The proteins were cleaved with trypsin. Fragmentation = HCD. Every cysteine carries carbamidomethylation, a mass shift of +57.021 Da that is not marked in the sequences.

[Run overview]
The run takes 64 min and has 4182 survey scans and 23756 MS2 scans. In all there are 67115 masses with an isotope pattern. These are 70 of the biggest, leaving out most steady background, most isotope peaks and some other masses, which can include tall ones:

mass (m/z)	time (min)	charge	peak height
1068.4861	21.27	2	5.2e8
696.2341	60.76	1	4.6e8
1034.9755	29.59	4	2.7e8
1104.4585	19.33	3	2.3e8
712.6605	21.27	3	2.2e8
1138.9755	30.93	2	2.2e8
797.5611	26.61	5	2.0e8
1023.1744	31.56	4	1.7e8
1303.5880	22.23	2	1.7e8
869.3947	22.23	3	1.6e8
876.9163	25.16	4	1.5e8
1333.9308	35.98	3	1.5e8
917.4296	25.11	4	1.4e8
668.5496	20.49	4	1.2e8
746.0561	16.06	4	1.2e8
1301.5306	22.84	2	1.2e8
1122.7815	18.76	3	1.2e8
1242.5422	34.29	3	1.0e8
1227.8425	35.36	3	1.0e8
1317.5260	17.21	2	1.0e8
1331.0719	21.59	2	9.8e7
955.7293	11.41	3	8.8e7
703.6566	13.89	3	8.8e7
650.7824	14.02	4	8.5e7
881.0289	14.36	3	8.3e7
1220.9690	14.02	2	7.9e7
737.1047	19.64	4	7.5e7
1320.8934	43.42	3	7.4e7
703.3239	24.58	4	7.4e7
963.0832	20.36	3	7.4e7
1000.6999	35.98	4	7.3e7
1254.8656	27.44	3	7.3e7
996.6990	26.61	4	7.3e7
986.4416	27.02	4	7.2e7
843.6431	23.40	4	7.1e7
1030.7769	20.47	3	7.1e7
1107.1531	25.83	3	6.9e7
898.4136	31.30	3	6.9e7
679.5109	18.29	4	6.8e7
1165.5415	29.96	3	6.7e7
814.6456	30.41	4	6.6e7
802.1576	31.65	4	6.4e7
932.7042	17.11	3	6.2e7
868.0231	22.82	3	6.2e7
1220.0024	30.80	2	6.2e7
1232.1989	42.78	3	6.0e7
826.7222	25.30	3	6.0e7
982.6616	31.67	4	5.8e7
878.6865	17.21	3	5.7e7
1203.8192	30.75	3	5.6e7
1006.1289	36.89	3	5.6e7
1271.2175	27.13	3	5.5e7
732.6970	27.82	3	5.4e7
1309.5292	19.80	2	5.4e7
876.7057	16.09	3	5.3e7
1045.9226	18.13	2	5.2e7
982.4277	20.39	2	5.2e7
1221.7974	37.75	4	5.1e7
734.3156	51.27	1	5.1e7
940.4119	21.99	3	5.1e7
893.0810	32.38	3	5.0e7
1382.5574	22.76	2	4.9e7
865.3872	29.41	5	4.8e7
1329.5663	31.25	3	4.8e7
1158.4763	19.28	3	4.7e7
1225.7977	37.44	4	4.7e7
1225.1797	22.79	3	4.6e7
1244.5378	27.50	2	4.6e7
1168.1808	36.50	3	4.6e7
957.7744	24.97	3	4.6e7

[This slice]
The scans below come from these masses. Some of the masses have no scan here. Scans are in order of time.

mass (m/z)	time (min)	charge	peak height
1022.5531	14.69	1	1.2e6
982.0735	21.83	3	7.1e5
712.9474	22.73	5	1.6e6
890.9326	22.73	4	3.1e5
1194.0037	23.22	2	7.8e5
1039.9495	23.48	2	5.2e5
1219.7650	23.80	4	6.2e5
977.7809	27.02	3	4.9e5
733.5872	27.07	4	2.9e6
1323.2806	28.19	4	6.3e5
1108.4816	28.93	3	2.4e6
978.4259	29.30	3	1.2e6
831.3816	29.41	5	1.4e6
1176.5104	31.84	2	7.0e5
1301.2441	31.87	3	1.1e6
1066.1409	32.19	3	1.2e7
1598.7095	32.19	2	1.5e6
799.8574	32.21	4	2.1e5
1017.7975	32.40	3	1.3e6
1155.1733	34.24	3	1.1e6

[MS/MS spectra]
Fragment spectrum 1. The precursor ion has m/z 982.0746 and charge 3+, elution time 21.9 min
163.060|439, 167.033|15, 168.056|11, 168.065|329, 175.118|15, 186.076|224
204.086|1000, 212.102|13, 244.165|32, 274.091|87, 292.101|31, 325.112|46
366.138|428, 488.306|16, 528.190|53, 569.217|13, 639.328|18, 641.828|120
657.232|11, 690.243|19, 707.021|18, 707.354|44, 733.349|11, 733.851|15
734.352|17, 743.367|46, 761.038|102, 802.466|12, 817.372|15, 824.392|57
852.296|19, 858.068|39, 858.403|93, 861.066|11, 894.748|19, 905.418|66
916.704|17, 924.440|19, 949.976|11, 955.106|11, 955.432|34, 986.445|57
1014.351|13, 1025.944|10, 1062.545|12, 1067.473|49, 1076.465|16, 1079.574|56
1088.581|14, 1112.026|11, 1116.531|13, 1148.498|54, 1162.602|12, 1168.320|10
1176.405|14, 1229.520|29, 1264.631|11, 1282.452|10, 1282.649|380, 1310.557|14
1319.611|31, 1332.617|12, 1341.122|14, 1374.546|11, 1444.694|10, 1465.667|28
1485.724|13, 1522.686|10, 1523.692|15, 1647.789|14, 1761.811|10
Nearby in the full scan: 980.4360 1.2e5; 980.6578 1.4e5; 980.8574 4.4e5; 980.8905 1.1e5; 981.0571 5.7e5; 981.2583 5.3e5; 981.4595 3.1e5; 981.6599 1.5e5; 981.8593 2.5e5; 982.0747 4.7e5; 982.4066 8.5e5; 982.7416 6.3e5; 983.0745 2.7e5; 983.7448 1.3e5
Ranked matches: {"YNNTVEIVK carrying about 1865 Da of N-glycan of unsettled composition": 0.90}
Assignments: HexNAc oxonium 204.086, HexHexNAc oxonium 366.138, Y1 1282.649, HexNAc-2H2O oxonium 168.065, HexNAc-H2O oxonium 186.076, Y1++ 641.828, Y4++ 905.418, Y3++ 824.392, Y5++ 986.445, Y0 1079.574, Hex2HexNAc oxonium 528.190, Y2++ 743.367, y4 488.306, b7-NH3 817.372, Y3 1647.789, Y2 1485.724, y7 802.466

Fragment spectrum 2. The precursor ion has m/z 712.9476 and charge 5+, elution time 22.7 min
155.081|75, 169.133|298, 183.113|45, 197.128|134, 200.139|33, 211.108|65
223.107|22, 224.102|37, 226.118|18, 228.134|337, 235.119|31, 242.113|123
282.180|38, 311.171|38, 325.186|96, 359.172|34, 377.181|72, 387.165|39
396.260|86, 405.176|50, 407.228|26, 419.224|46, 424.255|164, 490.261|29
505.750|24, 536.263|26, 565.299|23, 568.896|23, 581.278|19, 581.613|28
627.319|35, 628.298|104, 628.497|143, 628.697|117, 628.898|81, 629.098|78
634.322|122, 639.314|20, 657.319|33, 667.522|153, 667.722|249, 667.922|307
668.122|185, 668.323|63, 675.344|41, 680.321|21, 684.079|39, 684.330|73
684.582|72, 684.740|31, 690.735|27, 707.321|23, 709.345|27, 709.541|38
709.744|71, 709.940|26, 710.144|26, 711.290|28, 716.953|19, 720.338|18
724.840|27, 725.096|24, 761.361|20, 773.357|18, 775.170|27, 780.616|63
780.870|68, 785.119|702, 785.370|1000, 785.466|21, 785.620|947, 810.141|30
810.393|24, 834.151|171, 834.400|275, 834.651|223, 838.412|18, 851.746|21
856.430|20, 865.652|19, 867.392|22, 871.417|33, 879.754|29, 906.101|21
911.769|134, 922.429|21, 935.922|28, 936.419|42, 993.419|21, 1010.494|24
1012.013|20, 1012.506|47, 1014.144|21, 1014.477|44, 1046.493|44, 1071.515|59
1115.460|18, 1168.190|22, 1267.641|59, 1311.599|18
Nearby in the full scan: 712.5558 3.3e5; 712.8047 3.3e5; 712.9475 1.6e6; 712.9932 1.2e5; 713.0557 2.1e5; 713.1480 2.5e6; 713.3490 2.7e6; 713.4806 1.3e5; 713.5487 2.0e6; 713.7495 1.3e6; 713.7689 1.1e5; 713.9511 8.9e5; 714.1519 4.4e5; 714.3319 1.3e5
Ranked matches: {"LNPVPGSYPTQSCHPHLSPSHPVSQTQHASGQK": 0.90}
Assignments: b2 228.134, y31^5 2nd isotope 667.922, y31^5 isotope 667.722, y31^5 3rd isotope 668.122, b4 424.255, y31^5 667.522, y25+++ 911.769, y12++ 634.322, b3 325.186, a4 396.260, parent-NH3^5 isotope 709.744, b2-NH3 211.108, y10 1071.515, y12 1267.641, y19++ isotope 1012.506, y4 419.224, y28+++ isotope 1014.477, y29+++ 1046.493, parent-NH3^5 709.541, y6 627.319, a2 200.139, y5 490.261, parent-H2O^5 709.345, parent-NH3^5 2nd isotope 709.940, parent-NH3^5 3rd isotope 710.144, y10++ 536.263, b4-NH3 407.228, y28+++ 1014.144, y8 856.430, y19++ 1012.013, y16++ 838.412

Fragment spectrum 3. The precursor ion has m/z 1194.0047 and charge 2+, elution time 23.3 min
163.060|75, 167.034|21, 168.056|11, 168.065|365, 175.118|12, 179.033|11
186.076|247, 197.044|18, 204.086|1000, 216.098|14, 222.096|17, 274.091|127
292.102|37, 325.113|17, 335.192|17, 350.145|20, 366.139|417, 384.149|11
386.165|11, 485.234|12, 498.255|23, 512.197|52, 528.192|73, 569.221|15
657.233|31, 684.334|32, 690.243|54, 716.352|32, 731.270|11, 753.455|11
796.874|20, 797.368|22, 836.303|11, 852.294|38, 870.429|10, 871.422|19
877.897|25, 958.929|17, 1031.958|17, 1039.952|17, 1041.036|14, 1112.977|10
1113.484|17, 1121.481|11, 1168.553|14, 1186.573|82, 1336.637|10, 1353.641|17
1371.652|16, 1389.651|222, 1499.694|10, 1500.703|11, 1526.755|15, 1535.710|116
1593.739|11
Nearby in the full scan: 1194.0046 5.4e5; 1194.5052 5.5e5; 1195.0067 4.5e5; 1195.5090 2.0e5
Ranked matches: {"NTTSVWYTSK with an N-glycan of about 1200 Da, composition not settled": 0.90}
Assignments: HexNAc oxonium 204.086, HexHexNAc oxonium 366.139, HexNAc-2H2O oxonium 168.065, HexNAc-H2O oxonium 186.076, Y1 1389.651, Y1+Fuc 1535.710, Y0 1186.573, Hex2HexNAc oxonium 528.192, HexHexNAcFuc oxonium 512.197, y5 684.334, Y3++ 877.897, y4 498.255, Y2++ 796.874, Y5++ 1039.952, Y4++ 958.929, y3 335.192, b2 216.098, b5-H2O 485.234, b4-H2O 386.165, y7 870.429

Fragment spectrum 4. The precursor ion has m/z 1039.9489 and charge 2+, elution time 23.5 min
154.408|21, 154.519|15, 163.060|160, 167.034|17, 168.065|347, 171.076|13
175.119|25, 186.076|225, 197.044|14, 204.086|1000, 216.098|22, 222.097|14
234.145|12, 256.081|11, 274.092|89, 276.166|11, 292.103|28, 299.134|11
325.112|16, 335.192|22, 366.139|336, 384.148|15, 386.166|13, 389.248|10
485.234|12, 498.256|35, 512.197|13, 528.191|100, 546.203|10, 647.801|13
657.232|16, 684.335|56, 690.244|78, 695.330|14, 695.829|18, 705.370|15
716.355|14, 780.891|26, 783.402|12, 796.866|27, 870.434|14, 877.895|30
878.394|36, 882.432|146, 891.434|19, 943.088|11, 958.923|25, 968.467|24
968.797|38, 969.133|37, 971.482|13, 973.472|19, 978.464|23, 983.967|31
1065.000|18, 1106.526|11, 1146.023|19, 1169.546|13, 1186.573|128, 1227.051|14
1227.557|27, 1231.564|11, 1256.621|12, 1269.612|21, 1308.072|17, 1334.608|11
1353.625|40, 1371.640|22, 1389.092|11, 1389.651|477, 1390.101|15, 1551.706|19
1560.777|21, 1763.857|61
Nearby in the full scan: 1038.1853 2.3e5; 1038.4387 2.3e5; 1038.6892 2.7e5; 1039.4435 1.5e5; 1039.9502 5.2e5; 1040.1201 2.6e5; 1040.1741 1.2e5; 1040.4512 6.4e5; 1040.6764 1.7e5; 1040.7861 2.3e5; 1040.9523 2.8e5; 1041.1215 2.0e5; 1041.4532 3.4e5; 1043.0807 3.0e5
Ranked matches: {"NTTSVWYTSK plus an N-glycan near 892 Da; its composition is open": 0.90}
Assignments: HexNAc oxonium 204.086, Y1 1389.651, HexNAc-2H2O oxonium 168.065, HexHexNAc oxonium 366.139, HexNAc-H2O oxonium 186.076, Y0 1186.573, Hex2HexNAc oxonium 528.191, y5 684.335, Y3++ isotope 878.394, y4 498.256, Y3++ 877.895, Y2++ 796.866, Y4++ 958.923, y3 335.192, b2 216.098, Y1++ isotope 695.829, y7 870.434, Y1++ 695.330, y8 971.482, b4-H2O 386.166, y2 234.145, b5-H2O 485.234, y6 783.402, b3-H2O 299.134

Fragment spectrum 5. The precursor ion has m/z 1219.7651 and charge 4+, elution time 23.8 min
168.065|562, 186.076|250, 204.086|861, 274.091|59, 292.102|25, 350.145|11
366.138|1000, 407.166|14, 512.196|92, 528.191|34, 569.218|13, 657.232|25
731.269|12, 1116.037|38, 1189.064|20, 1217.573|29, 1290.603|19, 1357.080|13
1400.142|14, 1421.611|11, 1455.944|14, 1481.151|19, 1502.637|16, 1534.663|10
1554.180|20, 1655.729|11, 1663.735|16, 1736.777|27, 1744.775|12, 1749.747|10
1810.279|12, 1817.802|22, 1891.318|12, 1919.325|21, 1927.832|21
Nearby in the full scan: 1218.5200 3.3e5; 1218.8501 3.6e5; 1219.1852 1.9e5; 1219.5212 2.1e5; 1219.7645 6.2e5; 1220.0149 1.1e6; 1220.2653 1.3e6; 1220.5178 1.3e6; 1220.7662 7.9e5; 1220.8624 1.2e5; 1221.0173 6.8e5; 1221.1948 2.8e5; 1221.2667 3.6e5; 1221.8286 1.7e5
Ranked matches: no confident match

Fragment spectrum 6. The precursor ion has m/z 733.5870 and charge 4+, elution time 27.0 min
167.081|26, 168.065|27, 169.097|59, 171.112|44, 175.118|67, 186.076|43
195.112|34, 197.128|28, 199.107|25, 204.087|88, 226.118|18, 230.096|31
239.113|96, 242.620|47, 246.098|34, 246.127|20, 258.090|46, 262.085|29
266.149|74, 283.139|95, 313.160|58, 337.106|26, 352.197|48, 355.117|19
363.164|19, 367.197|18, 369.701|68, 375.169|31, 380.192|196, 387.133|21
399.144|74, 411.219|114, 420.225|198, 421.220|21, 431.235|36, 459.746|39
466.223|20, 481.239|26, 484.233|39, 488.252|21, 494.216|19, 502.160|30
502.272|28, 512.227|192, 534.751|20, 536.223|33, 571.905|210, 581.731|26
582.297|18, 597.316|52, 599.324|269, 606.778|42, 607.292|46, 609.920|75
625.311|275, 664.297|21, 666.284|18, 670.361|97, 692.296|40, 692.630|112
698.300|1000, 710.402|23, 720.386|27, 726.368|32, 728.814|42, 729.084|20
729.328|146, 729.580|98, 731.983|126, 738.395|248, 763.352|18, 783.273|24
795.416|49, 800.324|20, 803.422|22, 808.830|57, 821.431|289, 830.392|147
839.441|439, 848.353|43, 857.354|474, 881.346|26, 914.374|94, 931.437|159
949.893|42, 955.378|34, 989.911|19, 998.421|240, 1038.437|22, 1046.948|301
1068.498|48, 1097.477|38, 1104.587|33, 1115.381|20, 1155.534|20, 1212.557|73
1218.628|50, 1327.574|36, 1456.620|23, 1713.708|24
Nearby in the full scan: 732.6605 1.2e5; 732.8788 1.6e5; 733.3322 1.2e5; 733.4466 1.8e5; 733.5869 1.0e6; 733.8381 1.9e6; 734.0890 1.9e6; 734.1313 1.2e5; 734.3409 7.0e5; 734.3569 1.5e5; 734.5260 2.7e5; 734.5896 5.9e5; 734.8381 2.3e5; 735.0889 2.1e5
Ranked matches: {"HTCILITPPANPCEDGSHTCAPAGQAR": 0.99}
Assignments: y20+++ 698.300, y16++ 857.354, b7 839.441, y20++ 1046.948, b7-H2O 821.431, b5 625.311, y6 599.324, b6 738.395, y19++ 998.421, y16+++ 571.905, b7++ 420.225, PPAN internal 380.192, b4 512.227, y9 931.437, y8 830.392, parent-NH3++++ 729.328, y21+++ 731.983, b7-H2O++ 411.219, parent-NH3++++ isotope 729.580, y7 670.361, b2 239.113, PAN internal 283.139, y17++ 914.374, y17+++ 609.920, PPA internal 266.149, b3 399.144, y12 1212.557, b6++ 369.701, y1 175.118, PA internal 169.097, b5++ 313.160, y15++ 808.830, a5 597.316, b11 1218.628, y10 1068.498, PC internal 258.090, TP-CO internal 171.112, y16-H2O++ 848.353, y14++ 728.814, y18++ 949.893, y12++ 606.778, a4 484.233, b8-H2O++ 459.746, y21++ 1097.477, y13 1327.574, y4 431.235, PP internal 195.112, b10 1104.587, PC-CO internal 230.096, TCI internal 375.169, PCED internal 502.160, TC internal 262.085, y5 502.272, b6-H2O 720.386, TP internal 199.107, y16 1713.708, y14 1456.620, a6 710.402, y20-NH3++ 1038.437, TCIL internal 488.252, PCE internal 387.133, y13++ 664.297, y11 1155.534, parent-H2O++++ 729.084, y10++ 534.751, y9++ 466.223, y19-NH3++ 989.911, b4-H2O 494.216, y6-NH3 582.297, TPPA internal 367.197, PAG internal 226.118

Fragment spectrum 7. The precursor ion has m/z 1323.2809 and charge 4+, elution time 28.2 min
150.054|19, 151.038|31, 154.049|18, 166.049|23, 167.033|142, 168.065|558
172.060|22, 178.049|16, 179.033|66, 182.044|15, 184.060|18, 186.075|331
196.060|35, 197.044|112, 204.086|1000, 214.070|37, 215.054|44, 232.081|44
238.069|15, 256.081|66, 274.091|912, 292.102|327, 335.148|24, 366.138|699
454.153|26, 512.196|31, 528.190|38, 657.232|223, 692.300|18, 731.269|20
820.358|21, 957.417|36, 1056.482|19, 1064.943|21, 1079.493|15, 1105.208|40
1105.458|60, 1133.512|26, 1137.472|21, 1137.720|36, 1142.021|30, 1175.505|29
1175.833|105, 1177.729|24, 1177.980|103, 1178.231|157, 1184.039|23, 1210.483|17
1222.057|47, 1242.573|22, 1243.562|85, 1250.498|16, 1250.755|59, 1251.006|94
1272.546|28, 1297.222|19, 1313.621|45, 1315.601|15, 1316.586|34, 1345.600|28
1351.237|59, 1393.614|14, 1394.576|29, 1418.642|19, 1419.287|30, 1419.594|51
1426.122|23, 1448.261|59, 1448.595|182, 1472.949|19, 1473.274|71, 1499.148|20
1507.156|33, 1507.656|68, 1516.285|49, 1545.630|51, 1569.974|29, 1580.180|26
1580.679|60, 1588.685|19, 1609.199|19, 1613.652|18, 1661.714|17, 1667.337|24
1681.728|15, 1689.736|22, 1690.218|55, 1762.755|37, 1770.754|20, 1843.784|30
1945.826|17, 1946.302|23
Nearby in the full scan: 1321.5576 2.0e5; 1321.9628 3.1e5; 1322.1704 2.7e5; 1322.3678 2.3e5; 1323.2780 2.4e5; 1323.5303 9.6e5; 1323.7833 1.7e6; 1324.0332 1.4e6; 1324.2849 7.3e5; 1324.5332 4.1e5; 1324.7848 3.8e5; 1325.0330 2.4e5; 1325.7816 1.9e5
Ranked matches: {"WPAEKEN[Glycan:HexNAc5Hex6Fuc1NeuAc3]DTGVVHQVEECR": 0.90}
Assignments: HexNAc oxonium 204.086, NeuAc-H2O oxonium 274.091, HexHexNAc oxonium 366.138, HexNAc-2H2O oxonium 168.065, HexNAc-H2O oxonium 186.075, NeuAc oxonium 292.102, HexHexNAcNeuAc oxonium 657.232, Y1++ 1243.562, Y4++ isotope 1507.656, y11 1313.621, Hex2HexNAc oxonium 528.190, y7 957.417, Y1+Fuc++ 1316.586, Y4++ 1507.156, HexHexNAcFuc oxonium 512.196, Y0++ 1142.021, y2 335.148, Y3++ 1426.122, y6 820.358, y8 1056.482, y5 692.300

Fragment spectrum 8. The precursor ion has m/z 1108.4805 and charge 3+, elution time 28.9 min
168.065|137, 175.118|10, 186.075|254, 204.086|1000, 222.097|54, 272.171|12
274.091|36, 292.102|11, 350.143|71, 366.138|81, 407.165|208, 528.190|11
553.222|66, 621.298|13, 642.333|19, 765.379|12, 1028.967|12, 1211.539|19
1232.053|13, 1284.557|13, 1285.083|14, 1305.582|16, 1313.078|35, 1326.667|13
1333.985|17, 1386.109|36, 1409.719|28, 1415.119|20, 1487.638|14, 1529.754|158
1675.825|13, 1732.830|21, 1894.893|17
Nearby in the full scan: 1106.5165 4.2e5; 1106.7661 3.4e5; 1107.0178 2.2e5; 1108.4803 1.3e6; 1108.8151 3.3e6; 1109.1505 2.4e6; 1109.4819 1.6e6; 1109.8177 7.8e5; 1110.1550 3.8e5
Ranked matches: {"LENITNPWSPR, glycosylated (about 1997 Da of glycan, composition uncertain)": 0.90}
Assignments: HexNAc oxonium 204.086, HexNAc-H2O oxonium 186.075, Y1 1529.754, HexNAc-2H2O oxonium 168.065, HexHexNAc oxonium 366.138, Y2 1732.830, y5 642.333, Y3 1894.893, Y0 1326.667, Y1+Fuc 1675.825, Y4++ 1028.967, y2 272.171, b7-NH3 765.379, Hex2HexNAc oxonium 528.190, y1 175.118

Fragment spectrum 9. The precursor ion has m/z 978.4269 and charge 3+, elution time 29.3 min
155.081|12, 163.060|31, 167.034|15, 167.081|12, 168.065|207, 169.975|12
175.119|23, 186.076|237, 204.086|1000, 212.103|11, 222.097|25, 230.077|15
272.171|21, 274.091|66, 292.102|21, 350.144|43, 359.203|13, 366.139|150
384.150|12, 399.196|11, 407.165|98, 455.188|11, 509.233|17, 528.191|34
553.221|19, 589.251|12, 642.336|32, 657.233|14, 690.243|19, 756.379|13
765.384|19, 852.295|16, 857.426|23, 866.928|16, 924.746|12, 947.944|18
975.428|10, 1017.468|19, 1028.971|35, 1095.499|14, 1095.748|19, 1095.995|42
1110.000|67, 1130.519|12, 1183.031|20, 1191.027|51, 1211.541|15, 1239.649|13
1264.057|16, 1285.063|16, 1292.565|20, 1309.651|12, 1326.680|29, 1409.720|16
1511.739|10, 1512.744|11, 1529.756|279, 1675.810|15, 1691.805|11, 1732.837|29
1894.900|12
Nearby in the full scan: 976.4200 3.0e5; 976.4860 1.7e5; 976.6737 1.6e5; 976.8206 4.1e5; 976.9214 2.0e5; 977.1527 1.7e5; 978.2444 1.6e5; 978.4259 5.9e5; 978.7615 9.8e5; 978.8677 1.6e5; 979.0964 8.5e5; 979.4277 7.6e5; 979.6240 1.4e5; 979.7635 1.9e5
Ranked matches: {"LENITNPWSPR carrying about 1607 Da of N-glycan of unsettled composition": 0.90}
Assignments: HexNAc oxonium 204.086, Y1 1529.756, HexNAc-H2O oxonium 186.076, HexNAc-2H2O oxonium 168.065, HexHexNAc oxonium 366.139, Y5++ 1110.000, Y4++ 1028.971, Hex2HexNAc oxonium 528.191, y5 642.336, Y0 1326.680, Y2 1732.837, y7 857.426, y1 175.119, y2 272.171, b7-NH3 765.384, Y3++ 947.944, Y2++ 866.928, Y1+Fuc 1675.810, y3 359.203, y6 756.379, Y3 1894.900, NP internal 212.103

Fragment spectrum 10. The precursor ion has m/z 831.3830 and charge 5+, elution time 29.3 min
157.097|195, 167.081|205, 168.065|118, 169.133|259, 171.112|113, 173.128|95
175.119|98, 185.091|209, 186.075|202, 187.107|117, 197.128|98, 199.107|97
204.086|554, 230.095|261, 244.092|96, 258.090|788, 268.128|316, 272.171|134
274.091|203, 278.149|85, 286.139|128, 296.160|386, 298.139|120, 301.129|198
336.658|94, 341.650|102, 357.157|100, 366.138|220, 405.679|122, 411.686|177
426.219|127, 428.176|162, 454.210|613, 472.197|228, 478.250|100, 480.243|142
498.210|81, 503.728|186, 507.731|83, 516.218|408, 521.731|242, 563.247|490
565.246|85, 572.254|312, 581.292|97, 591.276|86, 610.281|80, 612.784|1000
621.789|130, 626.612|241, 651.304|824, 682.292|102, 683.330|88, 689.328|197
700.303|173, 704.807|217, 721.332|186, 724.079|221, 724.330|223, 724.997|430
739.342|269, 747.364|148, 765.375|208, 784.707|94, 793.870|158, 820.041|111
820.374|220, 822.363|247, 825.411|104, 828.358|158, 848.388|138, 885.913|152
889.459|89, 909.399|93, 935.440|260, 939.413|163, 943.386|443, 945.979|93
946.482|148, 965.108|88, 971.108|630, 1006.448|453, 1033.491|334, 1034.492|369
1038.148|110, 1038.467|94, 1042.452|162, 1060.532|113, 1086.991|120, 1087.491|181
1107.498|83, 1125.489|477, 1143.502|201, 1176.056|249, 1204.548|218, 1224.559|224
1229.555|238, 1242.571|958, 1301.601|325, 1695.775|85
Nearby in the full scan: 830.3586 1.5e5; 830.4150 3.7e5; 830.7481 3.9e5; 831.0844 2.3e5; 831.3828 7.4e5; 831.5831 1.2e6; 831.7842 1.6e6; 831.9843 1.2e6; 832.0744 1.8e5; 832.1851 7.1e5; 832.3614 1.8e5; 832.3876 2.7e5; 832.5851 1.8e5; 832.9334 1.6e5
Ranked matches: {"HYTNPSQDVTVPCPVPSTPPTPSPSTPPTPSP[Oxidation]SCCHPR": 0.10, "HYTNPSQDVTVPCPVPSTPPTPSPSTPPTP[Oxidation]SPSCCHPR": 0.10, "HYTNPSQDVTVPCPVPSTPPTPSPSTP[Oxidation]PTPSPSCCHPR": 0.10, "HYTNPSQDVTVPCPVPSTPPTPSPSTPP[Oxidation]TPSPSCCHPR": 0.10}
Assignments for the first candidate: b11-H2O++ 612.784, b11 1242.571, PC internal 258.090, y27+++ 971.108, VPCP internal 454.210, b10-H2O++ 563.247, b10-H2O 1125.489, b8 943.386, y20+++ 724.997, b4 516.218, TPP internal 296.160, PST-H2O internal 268.128, b10++ 572.254, PC-CO internal 230.095, VP-CO internal 169.133, b9++ 521.731, y17+++ 626.612, y23++ 1229.555, b8++ 472.197, b11-H2O 1224.559, y23+++ isotope 820.374, y12++ 704.807, PS internal 185.091, PS-H2O internal 167.081, b10 1143.502, b2 301.129, PS-CO internal 157.097, y20++ isotope 1087.491, b6 700.303, y17++ 939.413, b9 1042.452, PSQD internal 428.176, b7 828.358, PSTPP internal 480.243, b15++ 848.388, y2 272.171, b11++ 621.789, PST internal 286.139, b7-H2O++ 405.679, y20++ 1086.991, PSP[Oxidation] internal 298.139, TP-CO internal 171.112, y23+++ 820.041, b6-H2O 682.292, b6-H2O++ 341.650, VPC internal 357.157, VP internal 197.128, y1 175.119, TP internal 199.107, PSTPPT internal 581.292, QD internal 244.092, y19++ 1038.467, y15+++ 565.246, b15 1695.775, TPP-H2O internal 278.149, b4-H2O 498.210

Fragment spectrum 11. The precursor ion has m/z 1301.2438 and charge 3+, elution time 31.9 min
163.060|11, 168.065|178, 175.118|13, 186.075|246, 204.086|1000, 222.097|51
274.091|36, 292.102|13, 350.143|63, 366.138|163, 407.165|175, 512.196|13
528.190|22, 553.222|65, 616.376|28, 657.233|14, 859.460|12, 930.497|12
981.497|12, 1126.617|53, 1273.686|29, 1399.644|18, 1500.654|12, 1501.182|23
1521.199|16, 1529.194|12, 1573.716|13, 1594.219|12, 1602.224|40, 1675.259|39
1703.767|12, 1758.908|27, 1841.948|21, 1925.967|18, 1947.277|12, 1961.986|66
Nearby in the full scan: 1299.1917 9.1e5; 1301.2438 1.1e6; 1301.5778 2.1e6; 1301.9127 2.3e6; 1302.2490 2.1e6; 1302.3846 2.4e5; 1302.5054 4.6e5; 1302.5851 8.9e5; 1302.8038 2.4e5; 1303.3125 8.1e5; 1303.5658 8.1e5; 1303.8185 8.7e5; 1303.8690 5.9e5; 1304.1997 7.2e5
Ranked matches: {"N[Glycan:HexNAc6Hex3Fuc1NeuAc1]GSGAVFPVAGADVQTLR selected as M+1": 0.90}
Assignments: HexNAc oxonium 204.086, HexNAc-H2O oxonium 186.075, HexNAc-2H2O oxonium 168.065, HexHexNAc oxonium 366.138, Y1 1961.986, y11 1126.617, NeuAc-H2O oxonium 274.091, y12 1273.686, y5 616.376, Y0 1758.908, Hex2HexNAc oxonium 528.190, HexHexNAcNeuAc oxonium 657.233, HexHexNAcFuc oxonium 512.196, y1 175.118, NeuAc oxonium 292.102, y9 930.497, Y1++ 981.497, y8 859.460

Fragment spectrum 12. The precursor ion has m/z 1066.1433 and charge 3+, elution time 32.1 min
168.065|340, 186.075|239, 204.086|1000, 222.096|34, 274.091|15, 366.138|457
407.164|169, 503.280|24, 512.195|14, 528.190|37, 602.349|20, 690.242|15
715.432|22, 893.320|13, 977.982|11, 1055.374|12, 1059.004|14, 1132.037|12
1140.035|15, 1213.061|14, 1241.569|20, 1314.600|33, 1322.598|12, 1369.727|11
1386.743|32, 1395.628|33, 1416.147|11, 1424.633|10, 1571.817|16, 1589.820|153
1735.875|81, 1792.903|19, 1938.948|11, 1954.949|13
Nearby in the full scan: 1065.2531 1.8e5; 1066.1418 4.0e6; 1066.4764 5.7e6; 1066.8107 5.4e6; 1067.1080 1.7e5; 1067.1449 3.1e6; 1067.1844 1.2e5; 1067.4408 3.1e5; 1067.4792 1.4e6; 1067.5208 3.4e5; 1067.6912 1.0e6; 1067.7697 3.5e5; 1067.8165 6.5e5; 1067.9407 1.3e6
Ranked matches: {"EVN[Glycan:HexNAc5Hex4Fuc1]DTLLVNELK": 0.90}
Assignments: HexNAc oxonium 204.086, HexHexNAc oxonium 366.138, HexNAc-2H2O oxonium 168.065, HexNAc-H2O oxonium 186.075, Y1 1589.820, Y1+Fuc 1735.875, Hex2HexNAc oxonium 528.190, Y0 1386.743, y4 503.280, y6 715.432, y5 602.349, Y2 1792.903, Y5++ 1140.035, Y4++ 1059.004, HexHexNAcFuc oxonium 512.195, Y3 1954.949, Y3++ 977.982, Y2+Fuc 1938.948

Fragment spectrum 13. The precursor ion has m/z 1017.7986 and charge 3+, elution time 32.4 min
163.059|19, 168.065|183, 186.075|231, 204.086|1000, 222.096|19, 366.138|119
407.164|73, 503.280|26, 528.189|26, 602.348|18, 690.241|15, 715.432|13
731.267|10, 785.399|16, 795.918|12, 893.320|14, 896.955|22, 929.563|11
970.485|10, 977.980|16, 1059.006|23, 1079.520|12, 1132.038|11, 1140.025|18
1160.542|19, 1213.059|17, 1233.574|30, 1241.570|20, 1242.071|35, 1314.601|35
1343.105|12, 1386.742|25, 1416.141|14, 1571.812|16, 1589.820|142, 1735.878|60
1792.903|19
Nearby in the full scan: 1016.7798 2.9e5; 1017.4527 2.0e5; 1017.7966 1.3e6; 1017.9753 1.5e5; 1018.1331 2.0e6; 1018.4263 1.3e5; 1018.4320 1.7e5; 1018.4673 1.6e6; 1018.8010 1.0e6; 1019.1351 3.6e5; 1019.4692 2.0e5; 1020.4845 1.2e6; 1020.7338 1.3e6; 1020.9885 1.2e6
Ranked matches: {"EVNDTLLVNELK with an N-glycan of about 1664 Da, composition not settled, taking the precursor as the M+1 isotope peak": 0.90}
Assignments: HexNAc oxonium 204.086, HexNAc-H2O oxonium 186.075, HexNAc-2H2O oxonium 168.065, Y1 1589.820, HexHexNAc oxonium 366.138, y4 503.280, Hex2HexNAc oxonium 528.189, Y0 1386.742, Y4++ 1059.006, Y2++ 896.955, Y2 1792.903, Y5++ 1140.025, y5 602.348, Y3++ 977.980, b7 785.399, y6 715.432, y8 929.563

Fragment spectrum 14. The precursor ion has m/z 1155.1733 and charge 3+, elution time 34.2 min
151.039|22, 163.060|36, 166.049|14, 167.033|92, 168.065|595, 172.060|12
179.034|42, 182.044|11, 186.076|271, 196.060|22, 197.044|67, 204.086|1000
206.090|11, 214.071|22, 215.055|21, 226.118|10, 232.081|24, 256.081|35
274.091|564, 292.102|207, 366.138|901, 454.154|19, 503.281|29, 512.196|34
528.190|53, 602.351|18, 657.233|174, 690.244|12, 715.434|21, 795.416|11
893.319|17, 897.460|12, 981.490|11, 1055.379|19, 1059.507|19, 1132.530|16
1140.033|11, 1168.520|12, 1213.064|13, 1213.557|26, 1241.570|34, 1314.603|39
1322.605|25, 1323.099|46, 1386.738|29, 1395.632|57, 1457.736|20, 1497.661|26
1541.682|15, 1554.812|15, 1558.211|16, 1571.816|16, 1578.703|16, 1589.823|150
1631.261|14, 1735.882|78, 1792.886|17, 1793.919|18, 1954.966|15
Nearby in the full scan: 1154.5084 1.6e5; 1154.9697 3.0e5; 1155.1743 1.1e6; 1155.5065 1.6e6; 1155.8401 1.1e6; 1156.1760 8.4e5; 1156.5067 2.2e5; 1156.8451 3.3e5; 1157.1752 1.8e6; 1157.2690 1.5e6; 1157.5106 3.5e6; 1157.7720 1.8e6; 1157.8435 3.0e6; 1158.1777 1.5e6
Ranked matches: {"EVNDTLLVNELK, glycosylated (about 2077 Da of glycan, composition uncertain)": 0.90}
Assignments: HexNAc oxonium 204.086, HexHexNAc oxonium 366.138, HexNAc-2H2O oxonium 168.065, HexNAc-H2O oxonium 186.076, Y1 1589.823, Y1+Fuc 1735.882, Hex2HexNAc oxonium 528.190, HexHexNAcFuc oxonium 512.196, y4 503.281, Y0 1386.738, y6 715.434, y5 602.351, Y2 1792.886, Y3 1954.966, Y5++ 1140.033, Y1++ 795.416, b9-NH3 981.490

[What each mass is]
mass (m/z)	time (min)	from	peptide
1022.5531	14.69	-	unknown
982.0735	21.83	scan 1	YNNTVEIVK, glycosylated (about 1865 Da of glycan, composition uncertain)
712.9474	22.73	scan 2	LNPVPGSYPTQSCHPHLSPSHPVSQTQHASGQK
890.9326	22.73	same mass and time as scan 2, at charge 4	LNPVPGSYPTQSCHPHLSPSHPVSQTQHASGQK
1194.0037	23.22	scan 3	NTTSVWYTSK, glycosylated (about 1200 Da of glycan, composition uncertain)
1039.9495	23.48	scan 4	NTTSVWYTSK with an N-glycan of about 892 Da, composition not settled
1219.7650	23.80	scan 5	unknown
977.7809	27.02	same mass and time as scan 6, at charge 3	HTCILITPPANPCEDGSHTCAPAGQAR
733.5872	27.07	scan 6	HTCILITPPANPCEDGSHTCAPAGQAR
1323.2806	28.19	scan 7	WPAEKEN[Glycan:HexNAc5Hex6Fuc1NeuAc3]DTGVVHQVEECR
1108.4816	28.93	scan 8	LENITNPWSPR carrying about 1997 Da of N-glycan of unsettled composition
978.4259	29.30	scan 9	LENITNPWSPR with an N-glycan of about 1607 Da, composition not settled
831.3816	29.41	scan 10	HYTNPSQDVTVPCPVPSTPPTPSPSTPPTPSP[Oxidation]SCCHPR (only a guess)
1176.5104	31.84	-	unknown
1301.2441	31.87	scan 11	N[Glycan:HexNAc6Hex3Fuc1NeuAc1]GSGAVFPVAGADVQTLR selected as M+1
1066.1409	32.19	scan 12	EVN[Glycan:HexNAc5Hex4Fuc1]DTLLVNELK
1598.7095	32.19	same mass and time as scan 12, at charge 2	EVN[Glycan:HexNAc5Hex4Fuc1]DTLLVNELK
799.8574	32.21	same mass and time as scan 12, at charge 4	EVN[Glycan:HexNAc5Hex4Fuc1]DTLLVNELK
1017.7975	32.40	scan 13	EVNDTLLVNELK carrying about 1664 Da of N-glycan of unsettled composition, taking the precursor as the M+1 isotope peak
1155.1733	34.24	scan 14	EVNDTLLVNELK, glycosylated (about 2077 Da of glycan, composition uncertain)